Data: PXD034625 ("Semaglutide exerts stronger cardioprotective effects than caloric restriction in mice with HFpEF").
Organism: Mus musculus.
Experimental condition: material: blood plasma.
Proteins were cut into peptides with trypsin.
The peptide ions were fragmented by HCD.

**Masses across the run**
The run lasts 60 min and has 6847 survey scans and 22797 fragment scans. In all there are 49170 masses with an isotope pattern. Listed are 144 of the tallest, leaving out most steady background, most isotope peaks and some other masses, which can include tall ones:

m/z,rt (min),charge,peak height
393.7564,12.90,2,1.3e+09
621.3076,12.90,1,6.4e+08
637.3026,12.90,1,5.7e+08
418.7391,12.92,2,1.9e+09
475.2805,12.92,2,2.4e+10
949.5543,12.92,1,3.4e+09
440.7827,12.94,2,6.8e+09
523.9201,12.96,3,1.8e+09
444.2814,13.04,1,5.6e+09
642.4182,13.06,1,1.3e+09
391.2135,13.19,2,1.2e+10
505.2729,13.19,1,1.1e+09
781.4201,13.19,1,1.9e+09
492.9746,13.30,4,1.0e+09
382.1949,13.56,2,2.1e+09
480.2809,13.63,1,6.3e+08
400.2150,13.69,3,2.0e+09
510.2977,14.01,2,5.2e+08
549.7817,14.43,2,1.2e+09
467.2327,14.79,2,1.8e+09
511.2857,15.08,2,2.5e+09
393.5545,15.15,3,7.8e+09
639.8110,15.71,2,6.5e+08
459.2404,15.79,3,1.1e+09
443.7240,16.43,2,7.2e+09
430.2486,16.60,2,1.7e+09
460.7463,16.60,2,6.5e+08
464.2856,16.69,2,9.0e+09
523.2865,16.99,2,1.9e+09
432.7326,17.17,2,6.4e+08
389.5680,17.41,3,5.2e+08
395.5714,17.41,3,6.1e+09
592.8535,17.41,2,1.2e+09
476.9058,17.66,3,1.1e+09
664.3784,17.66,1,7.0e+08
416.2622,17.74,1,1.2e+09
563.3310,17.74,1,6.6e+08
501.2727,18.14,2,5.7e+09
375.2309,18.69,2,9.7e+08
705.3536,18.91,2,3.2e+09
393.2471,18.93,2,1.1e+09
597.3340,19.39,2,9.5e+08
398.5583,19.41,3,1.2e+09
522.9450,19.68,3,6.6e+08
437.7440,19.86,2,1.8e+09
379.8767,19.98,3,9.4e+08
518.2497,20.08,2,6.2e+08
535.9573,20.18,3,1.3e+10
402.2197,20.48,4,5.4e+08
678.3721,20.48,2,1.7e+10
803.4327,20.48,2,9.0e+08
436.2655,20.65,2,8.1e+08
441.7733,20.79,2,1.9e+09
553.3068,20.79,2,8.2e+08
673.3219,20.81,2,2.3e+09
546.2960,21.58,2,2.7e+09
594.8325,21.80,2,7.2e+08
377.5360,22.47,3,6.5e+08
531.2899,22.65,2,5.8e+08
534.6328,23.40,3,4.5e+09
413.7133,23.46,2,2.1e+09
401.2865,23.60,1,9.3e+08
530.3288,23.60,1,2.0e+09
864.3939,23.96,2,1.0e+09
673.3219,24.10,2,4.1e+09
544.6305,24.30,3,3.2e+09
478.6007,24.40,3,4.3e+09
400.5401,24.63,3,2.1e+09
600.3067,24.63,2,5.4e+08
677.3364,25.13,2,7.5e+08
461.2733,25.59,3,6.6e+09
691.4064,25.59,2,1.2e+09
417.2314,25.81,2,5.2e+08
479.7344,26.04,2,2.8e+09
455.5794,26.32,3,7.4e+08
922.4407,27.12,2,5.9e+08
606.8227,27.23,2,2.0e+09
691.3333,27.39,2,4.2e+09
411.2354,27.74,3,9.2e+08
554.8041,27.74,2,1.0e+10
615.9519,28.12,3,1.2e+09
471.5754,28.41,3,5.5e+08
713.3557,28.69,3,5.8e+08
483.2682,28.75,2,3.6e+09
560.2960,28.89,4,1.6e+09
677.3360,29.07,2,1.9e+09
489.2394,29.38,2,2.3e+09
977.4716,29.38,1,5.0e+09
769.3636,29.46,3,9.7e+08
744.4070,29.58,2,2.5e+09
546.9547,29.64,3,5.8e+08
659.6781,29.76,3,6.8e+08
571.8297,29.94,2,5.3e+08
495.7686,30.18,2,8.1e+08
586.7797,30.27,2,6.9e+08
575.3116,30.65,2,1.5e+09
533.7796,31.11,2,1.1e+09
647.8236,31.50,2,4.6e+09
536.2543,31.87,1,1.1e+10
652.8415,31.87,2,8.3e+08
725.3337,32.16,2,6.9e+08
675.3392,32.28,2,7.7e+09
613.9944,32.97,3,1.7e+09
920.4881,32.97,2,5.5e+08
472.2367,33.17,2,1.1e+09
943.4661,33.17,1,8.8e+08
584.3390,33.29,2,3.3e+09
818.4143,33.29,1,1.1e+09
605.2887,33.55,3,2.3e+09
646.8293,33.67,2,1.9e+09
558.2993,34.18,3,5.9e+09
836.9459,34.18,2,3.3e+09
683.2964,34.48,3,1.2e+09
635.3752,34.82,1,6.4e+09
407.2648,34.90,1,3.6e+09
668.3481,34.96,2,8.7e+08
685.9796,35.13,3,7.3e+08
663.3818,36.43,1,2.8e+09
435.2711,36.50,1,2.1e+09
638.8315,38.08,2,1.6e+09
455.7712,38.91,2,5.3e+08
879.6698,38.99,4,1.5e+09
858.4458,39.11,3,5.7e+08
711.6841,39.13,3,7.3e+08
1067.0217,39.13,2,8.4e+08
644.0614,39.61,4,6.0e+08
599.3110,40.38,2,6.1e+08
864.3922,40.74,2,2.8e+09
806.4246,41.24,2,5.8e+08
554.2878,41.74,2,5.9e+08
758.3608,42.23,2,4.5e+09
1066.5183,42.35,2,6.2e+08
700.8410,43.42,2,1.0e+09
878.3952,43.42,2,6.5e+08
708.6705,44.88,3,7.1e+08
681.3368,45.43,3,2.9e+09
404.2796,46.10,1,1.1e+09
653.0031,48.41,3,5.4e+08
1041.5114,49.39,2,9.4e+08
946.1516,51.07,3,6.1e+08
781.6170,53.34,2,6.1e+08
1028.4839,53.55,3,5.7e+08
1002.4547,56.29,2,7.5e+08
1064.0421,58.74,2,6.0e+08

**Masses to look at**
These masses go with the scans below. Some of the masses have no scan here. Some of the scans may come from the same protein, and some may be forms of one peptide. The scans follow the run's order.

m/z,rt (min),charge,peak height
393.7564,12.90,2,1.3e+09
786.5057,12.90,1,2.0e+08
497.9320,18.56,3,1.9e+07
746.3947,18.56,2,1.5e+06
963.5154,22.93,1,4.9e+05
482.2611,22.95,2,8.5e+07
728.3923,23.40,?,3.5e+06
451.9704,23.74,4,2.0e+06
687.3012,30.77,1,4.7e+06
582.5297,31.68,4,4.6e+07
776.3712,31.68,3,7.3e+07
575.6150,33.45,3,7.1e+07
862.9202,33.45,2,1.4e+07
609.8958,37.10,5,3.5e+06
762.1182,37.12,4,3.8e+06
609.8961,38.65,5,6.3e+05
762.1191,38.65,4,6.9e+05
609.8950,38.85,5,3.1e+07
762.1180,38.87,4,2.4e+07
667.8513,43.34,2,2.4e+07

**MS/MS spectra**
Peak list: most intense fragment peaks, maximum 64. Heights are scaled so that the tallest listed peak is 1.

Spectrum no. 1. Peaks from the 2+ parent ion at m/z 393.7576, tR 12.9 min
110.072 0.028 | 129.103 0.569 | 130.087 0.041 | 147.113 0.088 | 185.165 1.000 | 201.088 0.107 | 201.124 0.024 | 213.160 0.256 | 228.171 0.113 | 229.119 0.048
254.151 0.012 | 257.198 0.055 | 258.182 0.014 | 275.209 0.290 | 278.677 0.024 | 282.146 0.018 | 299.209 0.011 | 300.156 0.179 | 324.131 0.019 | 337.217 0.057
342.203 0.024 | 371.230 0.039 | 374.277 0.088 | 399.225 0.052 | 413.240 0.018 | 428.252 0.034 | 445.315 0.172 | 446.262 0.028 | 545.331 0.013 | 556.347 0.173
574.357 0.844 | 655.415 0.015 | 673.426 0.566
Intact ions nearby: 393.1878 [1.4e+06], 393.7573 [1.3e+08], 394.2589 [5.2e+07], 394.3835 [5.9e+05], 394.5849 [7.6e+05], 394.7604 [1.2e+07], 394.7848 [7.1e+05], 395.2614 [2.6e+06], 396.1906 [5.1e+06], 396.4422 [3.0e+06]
Fragment annotation:
147.113 → y1 +K
275.209 → y2 +K
374.277 → y3 +V
445.315 → y4 +A
574.357 → y5 +E
673.426 → y6 +V
337.217 → y6++
213.160 → b2 +IV
342.203 → b3 +E
413.240 → b4 +A
129.103 → y1-H2O
130.087 → y1-NH3
257.198 → y2-H2O
258.182 → y2-NH3
556.347 → y5-H2O
278.677 → y5-H2O++
655.415 → y6-H2O
185.165 → a2
201.088 → int. EA
201.124 → int. VE-CO
228.171 → int. VK
229.119 → int. VE
282.146 → int. VEA-H2O
299.209 → int. AVK
300.156 → int. VEA
399.225 → int. VEAV
428.252 → int. EAVK
Top candidate: IVEAVKK
Chance of being right: 0.99

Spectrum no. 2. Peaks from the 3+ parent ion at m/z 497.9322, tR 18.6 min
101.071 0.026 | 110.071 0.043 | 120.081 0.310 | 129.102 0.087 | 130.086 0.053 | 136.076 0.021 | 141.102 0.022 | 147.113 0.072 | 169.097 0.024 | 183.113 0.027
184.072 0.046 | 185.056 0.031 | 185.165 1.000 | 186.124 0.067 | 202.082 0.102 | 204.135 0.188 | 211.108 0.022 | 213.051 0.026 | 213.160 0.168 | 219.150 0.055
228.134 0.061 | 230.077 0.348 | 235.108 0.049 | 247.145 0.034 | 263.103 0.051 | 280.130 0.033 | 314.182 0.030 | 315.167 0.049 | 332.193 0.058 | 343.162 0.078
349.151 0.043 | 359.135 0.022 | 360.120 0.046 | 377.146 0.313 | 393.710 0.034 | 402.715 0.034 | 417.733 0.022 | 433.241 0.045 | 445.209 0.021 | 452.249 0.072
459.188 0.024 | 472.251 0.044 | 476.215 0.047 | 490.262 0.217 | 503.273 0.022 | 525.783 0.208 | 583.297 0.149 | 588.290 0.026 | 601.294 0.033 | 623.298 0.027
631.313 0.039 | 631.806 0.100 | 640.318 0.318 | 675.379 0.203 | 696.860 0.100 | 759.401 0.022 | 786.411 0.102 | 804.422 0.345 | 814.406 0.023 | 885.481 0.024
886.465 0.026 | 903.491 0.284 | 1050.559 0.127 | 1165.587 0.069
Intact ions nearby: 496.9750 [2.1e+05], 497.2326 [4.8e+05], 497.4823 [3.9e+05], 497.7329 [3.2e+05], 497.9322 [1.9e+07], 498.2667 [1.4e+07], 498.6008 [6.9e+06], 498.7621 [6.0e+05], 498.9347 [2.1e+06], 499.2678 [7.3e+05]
Fragment annotation:
147.113 → y1 +K
204.135 → y2 +G
332.193 → y3 +Q
433.241 → y4 +T
490.262 → y5 +G
675.379 → y6 +K(+57.02)
804.422 → y7 +E
402.715 → y7++
903.491 → y8 +V
452.249 → y8++
1050.559 → y9 +F
525.783 → y9++
1165.587 → y10 +D
583.297 → y10++
640.318 → y11++ +N
696.860 → y12++ +I
213.160 → b2 +VI
129.102 → y1-H2O
130.086 → y1-NH3
186.124 → y2-H2O
314.182 → y3-H2O
315.167 → y3-NH3
472.251 → y5-H2O
786.411 → y7-H2O
393.710 → y7-H2O++
885.481 → y8-H2O
886.465 → y8-NH3
631.313 → y11-H2O++
631.806 → y11-NH3++
185.165 → a2
202.082 → int. ND-CO
219.150 → int. FV-CO
228.134 → int. IN
230.077 → int. ND
235.108 → int. DF-CO
247.145 → int. FV
263.103 → int. DF
343.162 → int. IND
377.146 → int. NDF
476.215 → int. NDFV
101.071 → Imm-Q
120.081 → Imm-F
Top candidate: VINDFVEK(+57.02)GTQGK
Chance of being right: 0.90

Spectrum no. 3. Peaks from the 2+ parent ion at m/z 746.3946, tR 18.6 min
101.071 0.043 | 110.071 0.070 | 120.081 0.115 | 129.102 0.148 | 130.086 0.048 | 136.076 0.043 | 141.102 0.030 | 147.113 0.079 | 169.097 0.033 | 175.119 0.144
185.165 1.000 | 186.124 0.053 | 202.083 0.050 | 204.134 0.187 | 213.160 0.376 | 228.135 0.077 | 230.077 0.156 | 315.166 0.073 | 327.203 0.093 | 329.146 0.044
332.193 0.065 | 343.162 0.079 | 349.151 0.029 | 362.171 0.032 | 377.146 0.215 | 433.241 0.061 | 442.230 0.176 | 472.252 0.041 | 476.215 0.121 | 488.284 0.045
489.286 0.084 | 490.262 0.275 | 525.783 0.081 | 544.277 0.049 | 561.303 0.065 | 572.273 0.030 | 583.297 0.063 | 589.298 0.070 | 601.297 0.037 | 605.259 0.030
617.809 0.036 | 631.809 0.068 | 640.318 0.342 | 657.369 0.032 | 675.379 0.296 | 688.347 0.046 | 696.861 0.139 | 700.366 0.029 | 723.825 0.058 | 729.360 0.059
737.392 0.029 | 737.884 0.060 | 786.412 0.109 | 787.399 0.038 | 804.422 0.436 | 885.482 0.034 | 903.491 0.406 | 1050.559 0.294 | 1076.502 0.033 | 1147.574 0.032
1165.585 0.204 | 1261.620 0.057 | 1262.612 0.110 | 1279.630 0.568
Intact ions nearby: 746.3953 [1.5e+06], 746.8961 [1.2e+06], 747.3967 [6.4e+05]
Same neutral mass as scan 2, at another charge and at about the same time. The peaks in common include that scan's y7, y8, y9, y9++, y10, y10++, y11++ and y12++.
Fragment annotation:
147.113 → y1 +K
204.134 → y2 +G
332.193 → y3 +Q
433.241 → y4 +T
490.262 → y5 +G
675.379 → y6 +K(+57.02)
804.422 → y7 +E
903.491 → y8 +V
1050.559 → y9 +F
525.783 → y9++
1165.585 → y10 +D
583.297 → y10++
1279.630 → y11 +N
640.318 → y11++
696.861 → y12++ +I
213.160 → b2 +VI
327.203 → b3 +N
442.230 → b4 +D
589.298 → b5 +F
129.102 → y1-H2O
130.086 → y1-NH3
186.124 → y2-H2O
315.166 → y3-NH3
472.252 → y5-H2O
657.369 → y6-H2O
786.412 → y7-H2O
787.399 → y7-NH3
885.482 → y8-H2O
1147.574 → y10-H2O
1261.620 → y11-H2O
1262.612 → y11-NH3
631.809 → y11-NH3++
688.347 → y12-NH3++
572.273 → b5-NH3
185.165 → a2
561.303 → a5
737.392 → prec-H2O++
737.884 → prec-NH3++
202.083 → int. ND-CO
228.135 → int. IN
230.077 → int. ND
343.162 → int. IND
362.171 → int. DFV
377.146 → int. NDF
476.215 → int. NDFV
101.071 → Imm-Q
120.081 → Imm-F
Top candidate: VINDFVEK(+57.02)GTQGK
Chance of being right: 0.90

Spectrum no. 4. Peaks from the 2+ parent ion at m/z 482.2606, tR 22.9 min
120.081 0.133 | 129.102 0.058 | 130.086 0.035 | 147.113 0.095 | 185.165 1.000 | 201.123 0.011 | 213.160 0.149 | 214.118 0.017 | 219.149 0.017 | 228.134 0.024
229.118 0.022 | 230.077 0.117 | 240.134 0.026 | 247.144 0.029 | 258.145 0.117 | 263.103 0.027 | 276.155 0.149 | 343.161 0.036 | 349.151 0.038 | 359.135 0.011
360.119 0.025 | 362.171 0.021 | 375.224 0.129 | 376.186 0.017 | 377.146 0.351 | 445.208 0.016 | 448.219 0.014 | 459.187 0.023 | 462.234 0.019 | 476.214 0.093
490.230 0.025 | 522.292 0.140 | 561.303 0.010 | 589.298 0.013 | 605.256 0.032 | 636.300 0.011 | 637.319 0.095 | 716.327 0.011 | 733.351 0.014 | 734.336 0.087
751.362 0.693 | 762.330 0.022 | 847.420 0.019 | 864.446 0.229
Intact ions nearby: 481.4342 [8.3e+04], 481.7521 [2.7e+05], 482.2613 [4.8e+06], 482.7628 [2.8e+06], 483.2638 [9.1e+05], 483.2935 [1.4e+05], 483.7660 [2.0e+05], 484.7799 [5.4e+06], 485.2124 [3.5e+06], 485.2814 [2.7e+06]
Against scan 3, the neutral mass is about 528.27 Da lighter. Shared peaks include that scan's b2, b5 and y1. Shifted by that mass: that scan's y7 to 276.155 (y2 here), y8 to 375.224 (y3 here), y9 to 522.292 (y4 here), y10 to 637.319 (y5 here), y11 to 751.362 (y6 here).
Fragment annotation:
147.113 → y1 +K
276.155 → y2 +E
375.224 → y3 +V
522.292 → y4 +F
637.319 → y5 +D
751.362 → y6 +N
376.186 → y6++
864.446 → y7 +I
213.160 → b2 +VI
589.298 → b5 +NDF
129.102 → y1-H2O
130.086 → y1-NH3
258.145 → y2-H2O
733.351 → y6-H2O
734.336 → y6-NH3
847.420 → y7-NH3
185.165 → a2
561.303 → a5
201.123 → int. VE-CO
219.149 → int. FV-CO
228.134 → int. IN
229.118 → int. VE
230.077 → int. ND
247.144 → int. FV
263.103 → int. DF
343.161 → int. IND
362.171 → int. DFV
377.146 → int. NDF
476.214 → int. NDFV
490.230 → int. INDF
120.081 → Imm-F
Top candidate: VINDFVEK
Chance of being right: 0.99

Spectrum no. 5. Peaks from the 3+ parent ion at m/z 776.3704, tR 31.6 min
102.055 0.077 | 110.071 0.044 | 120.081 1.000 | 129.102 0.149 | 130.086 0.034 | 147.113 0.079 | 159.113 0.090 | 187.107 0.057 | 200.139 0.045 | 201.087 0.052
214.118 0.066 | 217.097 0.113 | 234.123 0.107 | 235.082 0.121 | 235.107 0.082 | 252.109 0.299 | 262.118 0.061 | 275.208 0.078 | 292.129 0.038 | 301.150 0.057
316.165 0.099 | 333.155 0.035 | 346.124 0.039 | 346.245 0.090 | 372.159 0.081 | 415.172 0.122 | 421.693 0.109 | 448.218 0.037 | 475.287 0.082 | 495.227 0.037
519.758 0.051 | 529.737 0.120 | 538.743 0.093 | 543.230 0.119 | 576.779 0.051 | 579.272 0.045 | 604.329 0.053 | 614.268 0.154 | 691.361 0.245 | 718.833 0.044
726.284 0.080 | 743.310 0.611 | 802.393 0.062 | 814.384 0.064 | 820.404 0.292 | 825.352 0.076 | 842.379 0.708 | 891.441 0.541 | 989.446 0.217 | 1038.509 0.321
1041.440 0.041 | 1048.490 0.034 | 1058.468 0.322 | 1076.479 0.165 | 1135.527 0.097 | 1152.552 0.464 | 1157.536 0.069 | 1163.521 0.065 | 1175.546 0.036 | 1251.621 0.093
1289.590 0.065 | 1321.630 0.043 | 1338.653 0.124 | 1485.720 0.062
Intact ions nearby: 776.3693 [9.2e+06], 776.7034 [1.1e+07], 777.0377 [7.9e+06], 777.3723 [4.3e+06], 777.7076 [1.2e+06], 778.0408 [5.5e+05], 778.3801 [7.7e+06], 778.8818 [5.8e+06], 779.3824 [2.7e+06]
Fragment annotation:
147.113 → y1 +K
275.208 → y2 +K
346.245 → y3 +A
475.287 → y4 +E
604.329 → y5 +E
691.361 → y6 +S
820.404 → y7 +E
891.441 → y8 +A
1038.509 → y9 +F
519.758 → y9++
1152.552 → y10 +N
576.779 → y10++
1251.621 → y11 +V
1338.653 → y12 +S
1485.720 → y13 +F
252.109 → b2 +NH
415.172 → b3 +Y
543.230 → b4 +Q
614.268 → b5 +A
743.310 → b6 +E
372.159 → b6++
842.379 → b7 +V
421.693 → b7++
989.446 → b8 +F
495.227 → b8++
1076.479 → b9 +S
538.743 → b9++
1175.546 → b10 +V
1289.590 → b11 +N
718.833 → b12++ +F
129.102 → y1-H2O
130.086 → y1-NH3
802.393 → y7-H2O
1135.527 → y10-NH3
1321.630 → y12-NH3
235.082 → b2-NH3
726.284 → b6-NH3
825.352 → b7-NH3
1058.468 → b9-H2O
529.737 → b9-H2O++
1157.536 → b10-H2O
579.272 → b10-H2O++
814.384 → a7
1048.490 → a9
159.113 → int. SV-CO
187.107 → int. SV
200.139 → int. AK
201.087 → int. AE
214.118 → int. VN
217.097 → int. FS-H2O
234.123 → int. NF-CO
235.107 → int. FS
262.118 → int. NF
292.129 → int. YQ
301.150 → int. SVN
333.155 → int. NFA
346.124 → int. ESE
448.218 → int. FSVN
102.055 → Imm-E
110.071 → Imm-H
120.081 → Imm-F
Top candidate: NHYQAEVFSVNFAESEEAKK
Chance of being right: 0.99

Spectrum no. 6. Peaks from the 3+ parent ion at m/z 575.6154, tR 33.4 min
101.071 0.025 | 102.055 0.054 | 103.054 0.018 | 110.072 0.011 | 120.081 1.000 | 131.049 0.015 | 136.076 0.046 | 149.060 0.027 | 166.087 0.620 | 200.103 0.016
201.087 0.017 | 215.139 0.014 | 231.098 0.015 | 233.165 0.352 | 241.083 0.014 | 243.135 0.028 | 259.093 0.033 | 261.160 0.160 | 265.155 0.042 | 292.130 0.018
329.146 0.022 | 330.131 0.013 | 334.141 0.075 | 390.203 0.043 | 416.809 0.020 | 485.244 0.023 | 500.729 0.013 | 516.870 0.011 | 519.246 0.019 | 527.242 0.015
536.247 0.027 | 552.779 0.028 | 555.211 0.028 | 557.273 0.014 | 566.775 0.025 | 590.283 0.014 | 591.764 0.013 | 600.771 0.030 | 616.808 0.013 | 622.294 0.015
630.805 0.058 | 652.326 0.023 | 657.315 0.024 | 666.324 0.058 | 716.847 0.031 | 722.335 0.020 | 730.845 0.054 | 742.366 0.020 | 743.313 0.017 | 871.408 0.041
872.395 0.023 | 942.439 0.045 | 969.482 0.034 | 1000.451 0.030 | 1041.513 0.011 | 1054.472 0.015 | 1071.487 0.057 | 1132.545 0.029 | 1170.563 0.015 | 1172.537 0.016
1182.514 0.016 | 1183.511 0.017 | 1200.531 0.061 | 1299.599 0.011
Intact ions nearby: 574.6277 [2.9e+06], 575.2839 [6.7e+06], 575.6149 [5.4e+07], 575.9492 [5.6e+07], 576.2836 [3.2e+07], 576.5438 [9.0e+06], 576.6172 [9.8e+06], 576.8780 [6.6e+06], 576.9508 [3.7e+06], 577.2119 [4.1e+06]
Fragment annotation:
166.087 → y1 +F
265.155 → y2 +V
261.160 → b2 +FL
390.203 → b3 +E
519.246 → b4 +E
590.283 → b5 +A
969.482 → b8 +KNH
485.244 → b8++
1132.545 → b9 +Y
566.775 → b9++
630.805 → b10++ +Q
666.324 → b11++ +A
730.845 → b12++ +E
622.294 → b10-NH3++
657.315 → b11-H2O++
722.335 → b12-NH3++
233.165 → a2
200.103 → int. QA
201.087 → int. EA
215.139 → int. LE-CO
231.098 → int. EE-CO
241.083 → int. EE-H2O
243.135 → int. LE
259.093 → int. EE
292.130 → int. YQ
329.146 → int. QAE
330.131 → int. EEA
101.071 → Imm-Q
102.055 → Imm-E
110.072 → Imm-H
120.081 → Imm-F
136.076 → Imm-Y
Top candidate: FLEEAKNHYQAEVF
Chance of being right: 0.99

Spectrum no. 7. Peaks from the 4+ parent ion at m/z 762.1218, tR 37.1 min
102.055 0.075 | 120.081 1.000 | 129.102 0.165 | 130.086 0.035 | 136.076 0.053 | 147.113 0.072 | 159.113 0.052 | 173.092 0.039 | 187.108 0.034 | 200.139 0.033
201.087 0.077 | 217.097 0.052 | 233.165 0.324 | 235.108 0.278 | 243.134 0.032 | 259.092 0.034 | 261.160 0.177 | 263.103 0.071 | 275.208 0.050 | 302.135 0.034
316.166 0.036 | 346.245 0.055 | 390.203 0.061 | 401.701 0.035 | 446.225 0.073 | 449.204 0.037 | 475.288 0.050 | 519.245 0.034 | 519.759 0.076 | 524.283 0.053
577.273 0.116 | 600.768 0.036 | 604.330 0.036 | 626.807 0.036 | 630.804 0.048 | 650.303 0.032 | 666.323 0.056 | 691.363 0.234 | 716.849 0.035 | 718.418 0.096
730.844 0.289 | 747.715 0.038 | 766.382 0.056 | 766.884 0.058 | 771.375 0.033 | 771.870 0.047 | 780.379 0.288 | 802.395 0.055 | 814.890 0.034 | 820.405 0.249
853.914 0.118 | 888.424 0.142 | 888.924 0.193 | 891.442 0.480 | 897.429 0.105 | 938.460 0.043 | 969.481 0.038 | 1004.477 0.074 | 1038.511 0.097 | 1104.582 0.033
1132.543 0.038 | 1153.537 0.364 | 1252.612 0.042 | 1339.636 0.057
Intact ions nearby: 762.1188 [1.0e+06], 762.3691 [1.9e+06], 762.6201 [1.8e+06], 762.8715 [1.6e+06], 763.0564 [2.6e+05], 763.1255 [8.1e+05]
Relative to scan 5, this peptide measures about 718.37 Da heavier. The peaks in common include scan 5's y3, y4, y5, y6, y7, y8, y9 and y9++.
Fragment annotation:
147.113 → y1 +K
275.208 → y2 +K
346.245 → y3 +A
475.288 → y4 +E
604.330 → y5 +E
691.363 → y6 +S
820.405 → y7 +E
891.442 → y8 +A
446.225 → y8++
1038.511 → y9 +F
519.759 → y9++
1153.537 → y10 +N(+0.98)
577.273 → y10++
1252.612 → y11 +V
626.807 → y11++
1339.636 → y12 +S
261.160 → b2 +FL
390.203 → b3 +E
519.245 → b4 +E
969.481 → b8
1132.543 → b9 +Y
630.804 → b10++ +Q
666.323 → b11++ +A
730.844 → b12++ +E
780.379 → b13++ +V
853.914 → b14++ +F
897.429 → b15++ +S
1004.477 → b17++ +VN(+0.98)
129.102 → y1-H2O
130.086 → y1-NH3
802.395 → y7-H2O
401.701 → y7-H2O++
771.375 → b13-H2O++
771.870 → b13-NH3++
888.424 → b15-H2O++
233.165 → a2
159.113 → int. SV-CO
173.092 → int. EA-CO
187.108 → int. SV
200.139 → int. AK
201.087 → int. EA
217.097 → int. FS-H2O
235.108 → int. FS
243.134 → int. LE
259.092 → int. EE
263.103 → int. N(+0.98)F
302.135 → int. SVN(+0.98)
449.204 → int. FSVN(+0.98)
102.055 → Imm-E
120.081 → Imm-F
136.076 → Imm-Y
888.924 → b15-H2O++ isotope
Top candidate: FLEEAKNHYQAEVFSVN(+0.98)FAESEEAKK
Chance of being right: 0.99

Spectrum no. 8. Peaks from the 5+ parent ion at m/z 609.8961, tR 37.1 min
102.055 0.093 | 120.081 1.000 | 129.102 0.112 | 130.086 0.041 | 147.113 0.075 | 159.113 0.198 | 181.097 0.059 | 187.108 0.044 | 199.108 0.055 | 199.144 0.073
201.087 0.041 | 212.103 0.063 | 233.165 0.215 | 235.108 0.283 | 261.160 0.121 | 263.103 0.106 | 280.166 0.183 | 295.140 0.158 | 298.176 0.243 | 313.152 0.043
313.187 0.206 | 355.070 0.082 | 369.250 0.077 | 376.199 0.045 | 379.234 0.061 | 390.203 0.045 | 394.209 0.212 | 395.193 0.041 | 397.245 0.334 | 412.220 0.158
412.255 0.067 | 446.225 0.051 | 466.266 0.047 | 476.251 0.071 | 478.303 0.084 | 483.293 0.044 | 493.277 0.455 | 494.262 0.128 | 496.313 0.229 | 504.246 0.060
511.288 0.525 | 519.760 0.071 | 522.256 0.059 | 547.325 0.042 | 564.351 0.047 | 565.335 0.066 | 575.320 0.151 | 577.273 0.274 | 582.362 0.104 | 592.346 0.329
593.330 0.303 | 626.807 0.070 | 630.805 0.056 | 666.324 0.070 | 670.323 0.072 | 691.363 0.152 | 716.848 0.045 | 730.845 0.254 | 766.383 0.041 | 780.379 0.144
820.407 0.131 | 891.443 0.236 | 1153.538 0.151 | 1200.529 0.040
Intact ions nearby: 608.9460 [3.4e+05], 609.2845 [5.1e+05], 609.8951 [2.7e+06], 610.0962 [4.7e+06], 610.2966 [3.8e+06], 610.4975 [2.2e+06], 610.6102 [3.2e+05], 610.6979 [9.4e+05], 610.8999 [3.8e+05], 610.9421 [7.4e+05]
The same neutral mass as scan 7, at another charge and at about the same time. The peaks in common include that scan's y6, y7, y8, y8++, y9++, y10, y10++ and y11++.
Fragment annotation:
147.113 → y1 +K
691.363 → y6
820.407 → y7 +E
891.443 → y8 +A
446.225 → y8++
519.760 → y9++ +F
1153.538 → y10 +N(+0.98)
577.273 → y10++
626.807 → y11++ +V
670.323 → y12++ +S
261.160 → b2 +FL
390.203 → b3 +E
630.805 → b10++
666.324 → b11++ +A
730.845 → b12++ +E
780.379 → b13++ +V
129.102 → y1-H2O
130.086 → y1-NH3
233.165 → a2
102.055 → Imm-E
120.081 → Imm-F
Top candidate: FLEEAKNHYQAEVFSVN(+0.98)FAESEEAKK
Chance of being right: 0.99

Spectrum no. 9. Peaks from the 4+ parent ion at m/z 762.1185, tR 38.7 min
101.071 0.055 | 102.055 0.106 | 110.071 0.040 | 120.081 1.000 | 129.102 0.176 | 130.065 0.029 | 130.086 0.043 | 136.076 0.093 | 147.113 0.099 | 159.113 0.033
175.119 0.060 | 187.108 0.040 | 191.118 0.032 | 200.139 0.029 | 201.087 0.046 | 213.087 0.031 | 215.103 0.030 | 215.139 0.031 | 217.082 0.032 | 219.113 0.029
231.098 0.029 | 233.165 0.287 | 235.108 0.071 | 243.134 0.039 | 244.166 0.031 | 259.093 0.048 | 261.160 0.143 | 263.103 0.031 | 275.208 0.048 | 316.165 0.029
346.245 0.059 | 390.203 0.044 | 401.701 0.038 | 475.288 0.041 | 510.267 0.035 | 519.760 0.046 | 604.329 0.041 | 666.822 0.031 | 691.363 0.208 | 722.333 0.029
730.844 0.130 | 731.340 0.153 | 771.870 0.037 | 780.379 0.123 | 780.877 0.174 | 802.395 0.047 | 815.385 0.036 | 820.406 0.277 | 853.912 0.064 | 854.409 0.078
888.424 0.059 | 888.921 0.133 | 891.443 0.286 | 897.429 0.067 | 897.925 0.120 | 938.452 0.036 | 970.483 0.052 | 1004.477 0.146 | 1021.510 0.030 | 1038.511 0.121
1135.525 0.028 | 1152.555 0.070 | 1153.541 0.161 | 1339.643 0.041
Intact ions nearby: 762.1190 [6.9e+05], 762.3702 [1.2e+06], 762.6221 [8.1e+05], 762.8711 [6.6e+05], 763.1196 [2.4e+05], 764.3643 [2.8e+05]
The same neutral mass as scan 8, at another charge, but 2 min later. The peaks in common include scan 8's b12++, b13++, y1, y6, y7, y8, y9++ and y10.
Fragment annotation:
147.113 → y1 +K
275.208 → y2 +K
346.245 → y3 +A
475.288 → y4 +E
604.329 → y5 +E
691.363 → y6 +S
820.406 → y7 +E
891.443 → y8 +A
1038.511 → y9 +F
519.760 → y9++
1153.541 → y10 +N(+0.98)
1339.643 → y12 +SV
261.160 → b2 +FL
390.203 → b3 +E
730.844 → b12++
780.379 → b13++ +V
853.912 → b14++ +F
897.429 → b15++ +S
1004.477 → b17++ +VN(+0.98)
129.102 → y1-H2O
130.086 → y1-NH3
802.395 → y7-H2O
401.701 → y7-H2O++
1135.525 → y10-H2O
722.333 → b12-NH3++
771.870 → b13-NH3++
888.424 → b15-H2O++
888.921 → b15-NH3++
938.452 → b16-NH3++
233.165 → a2
159.113 → int. SV-CO
187.108 → int. SV
191.118 → int. FA-CO
200.139 → int. AK
201.087 → int. EA
215.103 → int. VN(+0.98)
215.139 → int. LE-CO
217.082 → int. ES
219.113 → int. FA
231.098 → int. EE-CO
235.108 → int. FS
243.134 → int. LE
259.093 → int. EE
263.103 → int. N(+0.98)F
101.071 → Imm-Q
102.055 → Imm-E
110.071 → Imm-H
120.081 → Imm-F
136.076 → Imm-Y
731.340 → b12++ isotope
780.877 → b13++ isotope
854.409 → b14++ isotope
897.925 → b15++ isotope
Top candidate: FLEEAKNHYQAEVFSVN(+0.98)FAESEEAKK
Chance of being right: 0.95

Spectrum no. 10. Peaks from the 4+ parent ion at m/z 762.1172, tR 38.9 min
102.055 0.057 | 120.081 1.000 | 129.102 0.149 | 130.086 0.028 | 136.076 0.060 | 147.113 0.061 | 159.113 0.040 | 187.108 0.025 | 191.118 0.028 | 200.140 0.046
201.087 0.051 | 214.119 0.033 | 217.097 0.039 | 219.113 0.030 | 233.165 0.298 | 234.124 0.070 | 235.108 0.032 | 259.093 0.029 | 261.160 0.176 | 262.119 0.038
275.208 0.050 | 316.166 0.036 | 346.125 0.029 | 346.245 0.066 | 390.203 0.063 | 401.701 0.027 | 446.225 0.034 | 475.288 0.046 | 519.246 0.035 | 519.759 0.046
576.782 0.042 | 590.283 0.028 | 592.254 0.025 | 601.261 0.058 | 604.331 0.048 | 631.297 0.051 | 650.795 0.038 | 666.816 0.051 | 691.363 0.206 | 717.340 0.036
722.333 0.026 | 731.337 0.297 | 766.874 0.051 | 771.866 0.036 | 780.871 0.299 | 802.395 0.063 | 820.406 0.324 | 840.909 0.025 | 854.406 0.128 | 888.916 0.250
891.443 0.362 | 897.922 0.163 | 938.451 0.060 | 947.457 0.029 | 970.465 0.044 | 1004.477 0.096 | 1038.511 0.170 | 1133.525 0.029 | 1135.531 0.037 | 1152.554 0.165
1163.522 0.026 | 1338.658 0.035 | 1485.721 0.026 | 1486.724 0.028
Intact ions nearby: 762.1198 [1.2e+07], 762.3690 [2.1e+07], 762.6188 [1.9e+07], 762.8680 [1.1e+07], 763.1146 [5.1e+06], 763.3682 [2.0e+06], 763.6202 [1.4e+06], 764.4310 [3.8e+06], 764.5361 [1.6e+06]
Same neutral mass as scan 8, in a different charge state, but 2 min later. A modification may sit on another residue here, which would move the fragments between the two sites. The peaks in common include that scan's b2, b3, y1, y6, y7, y8, y8++ and y9++.
Fragment annotation:
147.113 → y1 +K
275.208 → y2 +K
346.245 → y3 +A
475.288 → y4 +E
604.331 → y5 +E
691.363 → y6 +S
820.406 → y7 +E
891.443 → y8 +A
446.225 → y8++
1038.511 → y9 +F
519.759 → y9++
1152.554 → y10 +N
576.782 → y10++
1338.658 → y12 +SV
1485.721 → y13 +F
261.160 → b2 +FL
390.203 → b3 +E
519.246 → b4 +E
590.283 → b5 +A
970.465 → b8 +KN(+0.98)H
1133.525 → b9 +Y
631.297 → b10++ +Q
666.816 → b11++ +A
731.337 → b12++ +E
780.871 → b13++ +V
854.406 → b14++ +F
897.922 → b15++ +S
947.457 → b16++ +V
1004.477 → b17++ +N
129.102 → y1-H2O
130.086 → y1-NH3
802.395 → y7-H2O
401.701 → y7-H2O++
1135.531 → y10-NH3
722.333 → b12-H2O++
771.866 → b13-H2O++
888.916 → b15-H2O++
938.451 → b16-H2O++
233.165 → a2
159.113 → int. SV-CO
187.108 → int. SV
191.118 → int. FA-CO
200.140 → int. AK
201.087 → int. EA
214.119 → int. VN
217.097 → int. FS-H2O
219.113 → int. FA
234.124 → int. NF-CO
235.108 → int. FS
259.093 → int. EE
262.119 → int. NF
346.125 → int. ESE
102.055 → Imm-E
120.081 → Imm-F
136.076 → Imm-Y
1486.724 → y13 isotope
Top candidate: FLEEAKN(+0.98)HYQAEVFSVNFAESEEAKK
Chance of being right: 0.95

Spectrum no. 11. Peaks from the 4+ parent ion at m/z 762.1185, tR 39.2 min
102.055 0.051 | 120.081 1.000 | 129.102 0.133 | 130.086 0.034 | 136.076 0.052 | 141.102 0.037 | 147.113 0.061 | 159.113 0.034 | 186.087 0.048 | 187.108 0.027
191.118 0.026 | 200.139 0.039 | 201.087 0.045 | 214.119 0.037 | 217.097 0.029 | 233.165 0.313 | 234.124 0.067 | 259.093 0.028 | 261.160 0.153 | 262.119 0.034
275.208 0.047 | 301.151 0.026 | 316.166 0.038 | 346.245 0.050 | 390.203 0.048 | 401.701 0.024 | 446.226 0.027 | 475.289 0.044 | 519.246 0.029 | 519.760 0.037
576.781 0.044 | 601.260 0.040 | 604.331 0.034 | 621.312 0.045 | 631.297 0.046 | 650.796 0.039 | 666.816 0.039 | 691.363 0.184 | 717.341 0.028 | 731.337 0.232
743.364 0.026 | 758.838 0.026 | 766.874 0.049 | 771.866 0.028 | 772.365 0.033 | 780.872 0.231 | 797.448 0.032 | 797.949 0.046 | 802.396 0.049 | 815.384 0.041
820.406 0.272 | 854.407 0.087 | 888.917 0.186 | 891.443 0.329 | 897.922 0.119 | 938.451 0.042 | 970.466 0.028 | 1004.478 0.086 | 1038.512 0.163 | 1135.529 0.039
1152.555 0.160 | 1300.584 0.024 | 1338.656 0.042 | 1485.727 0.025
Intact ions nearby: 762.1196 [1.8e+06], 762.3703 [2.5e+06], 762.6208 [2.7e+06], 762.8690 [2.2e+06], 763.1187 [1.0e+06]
Same precursor as scan 9. A modification may sit on another residue here, which would move the fragments between the two sites. Recurring here: that scan's y3, y4, y5, y6, y7, y8, y9 and y9++.
Fragment annotation:
147.113 → y1 +K
275.208 → y2 +K
346.245 → y3 +A
475.289 → y4 +E
604.331 → y5 +E
691.363 → y6 +S
820.406 → y7 +E
891.443 → y8 +A
446.226 → y8++
1038.512 → y9 +F
519.760 → y9++
1152.555 → y10 +N
576.781 → y10++
1338.656 → y12 +SV
1485.727 → y13 +F
743.364 → y13++
261.160 → b2 +FL
390.203 → b3 +E
519.246 → b4 +E
970.466 → b8
631.297 → b10++ +YQ
666.816 → b11++ +A
731.337 → b12++ +E
780.872 → b13++ +V
854.407 → b14++ +F
897.922 → b15++ +S
1004.478 → b17++ +VN
129.102 → y1-H2O
130.086 → y1-NH3
802.396 → y7-H2O
401.701 → y7-H2O++
1135.529 → y10-NH3
771.866 → b13-H2O++
772.365 → b13-NH3++
888.917 → b15-H2O++
938.451 → b16-H2O++
233.165 → a2
159.113 → int. SV-CO
187.108 → int. SV
200.139 → int. AK
201.087 → int. EA
214.119 → int. VN
234.124 → int. NF-CO
259.093 → int. EE
262.119 → int. NF
301.151 → int. SVN
102.055 → Imm-E
120.081 → Imm-F
136.076 → Imm-Y
Top candidate: FLEEAKN(+0.98)HYQAEVFSVNFAESEEAKK
Chance of being right: 0.95

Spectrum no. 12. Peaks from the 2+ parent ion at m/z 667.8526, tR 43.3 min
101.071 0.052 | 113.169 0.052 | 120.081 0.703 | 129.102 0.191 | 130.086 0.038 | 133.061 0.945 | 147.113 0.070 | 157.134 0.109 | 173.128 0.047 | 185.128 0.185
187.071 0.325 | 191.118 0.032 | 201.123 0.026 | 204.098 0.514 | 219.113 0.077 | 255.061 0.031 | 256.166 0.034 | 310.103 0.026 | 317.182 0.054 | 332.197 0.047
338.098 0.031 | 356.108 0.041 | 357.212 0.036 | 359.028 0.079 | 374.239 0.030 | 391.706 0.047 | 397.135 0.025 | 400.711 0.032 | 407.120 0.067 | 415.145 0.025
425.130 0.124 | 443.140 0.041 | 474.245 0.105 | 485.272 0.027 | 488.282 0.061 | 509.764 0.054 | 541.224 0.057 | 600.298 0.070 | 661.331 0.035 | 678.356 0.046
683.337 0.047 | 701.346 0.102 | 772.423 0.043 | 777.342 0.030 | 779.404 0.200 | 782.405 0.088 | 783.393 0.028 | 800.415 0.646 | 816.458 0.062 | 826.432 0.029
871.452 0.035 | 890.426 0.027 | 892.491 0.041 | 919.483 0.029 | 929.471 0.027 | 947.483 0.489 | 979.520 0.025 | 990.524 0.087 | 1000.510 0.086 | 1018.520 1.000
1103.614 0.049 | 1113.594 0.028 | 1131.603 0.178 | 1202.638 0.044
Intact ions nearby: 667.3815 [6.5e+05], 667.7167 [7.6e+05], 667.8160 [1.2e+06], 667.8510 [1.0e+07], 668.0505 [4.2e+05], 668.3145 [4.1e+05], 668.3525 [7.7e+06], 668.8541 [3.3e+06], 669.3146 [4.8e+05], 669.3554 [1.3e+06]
Fragment annotation:
133.061 → y1 +N
204.098 → y2 +A
317.182 → y3 +L
357.212 → b3 +KLD
485.272 → b4 +Q
600.298 → b5 +D
701.346 → b6 +T
800.415 → b7 +V
400.711 → b7++
947.483 → b8 +F
474.245 → b8++
1018.520 → b9 +A
509.764 → b9++
1131.603 → b10 +L
1202.638 → b11 +A
187.071 → y2-NH3
683.337 → b6-H2O
782.405 → b7-H2O
783.393 → b7-NH3
391.706 → b7-H2O++
929.471 → b8-H2O
1000.510 → b9-H2O
1113.594 → b10-H2O
772.423 → a7
919.483 → a8
990.524 → a9
1103.614 → a10
157.134 → int. AL-CO
173.128 → int. TV-CO
185.128 → int. AL
191.118 → int. FA-CO
201.123 → int. TV
219.113 → int. FA
256.166 → int. ALA
332.197 → int. FAL
101.071 → Imm-Q
120.081 → Imm-F
Top candidate: KLDQDTVFALAN
Chance of being right: 0.99

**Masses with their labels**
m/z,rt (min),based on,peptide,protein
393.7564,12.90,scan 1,IVEAVKK,Serpina1d (or a close relative)
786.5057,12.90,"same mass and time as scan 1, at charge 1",IVEAVKK,Serpina1d (or a close relative)
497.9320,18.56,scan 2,VINDFVEK(+57.02)GTQGK,Serpina1d (or a close relative)
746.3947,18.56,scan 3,VINDFVEK(+57.02)GTQGK,Serpina1d (or a close relative)
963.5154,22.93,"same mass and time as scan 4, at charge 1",VINDFVEK,Serpina1d (or a close relative)
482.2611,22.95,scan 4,VINDFVEK,Serpina1d (or a close relative)
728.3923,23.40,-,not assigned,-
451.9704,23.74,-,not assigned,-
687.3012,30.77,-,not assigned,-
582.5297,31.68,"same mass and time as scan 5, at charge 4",NHYQAEVFSVNFAESEEAKK,Serpina1d (or a close relative)
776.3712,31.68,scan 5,NHYQAEVFSVNFAESEEAKK,Serpina1d (or a close relative)
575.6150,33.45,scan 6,FLEEAKNHYQAEVF,Serpina1d (or a close relative)
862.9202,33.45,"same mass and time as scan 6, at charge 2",FLEEAKNHYQAEVF,Serpina1d (or a close relative)
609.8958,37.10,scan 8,FLEEAKNHYQAEVFSVN(+0.98)FAESEEAKK,Serpina1d (or a close relative)
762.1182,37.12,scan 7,FLEEAKNHYQAEVFSVN(+0.98)FAESEEAKK,Serpina1d (or a close relative)
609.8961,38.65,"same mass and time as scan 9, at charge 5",FLEEAKNHYQAEVFSVN(+0.98)FAESEEAKK,Serpina1d (or a close relative)
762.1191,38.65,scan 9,FLEEAKNHYQAEVFSVN(+0.98)FAESEEAKK,Serpina1d (or a close relative)
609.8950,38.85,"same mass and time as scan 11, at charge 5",FLEEAKN(+0.98)HYQAEVFSVNFAESEEAKK,Serpina1d (or a close relative)
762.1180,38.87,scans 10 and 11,FLEEAKN(+0.98)HYQAEVFSVNFAESEEAKK,Serpina1d (or a close relative)
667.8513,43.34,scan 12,KLDQDTVFALAN,Serpina1d (or a close relative)

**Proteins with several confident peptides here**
- Scans 1, 2, 3, 4, 5, 6, 7, 8, 9, 10, 11 and 12: 7 peptides of Alpha-1-antitrypsin 1-4 (Serpina1d, Q00897). These scans cover residues 148-204 of its 413 residues. Each could also come from a close relative.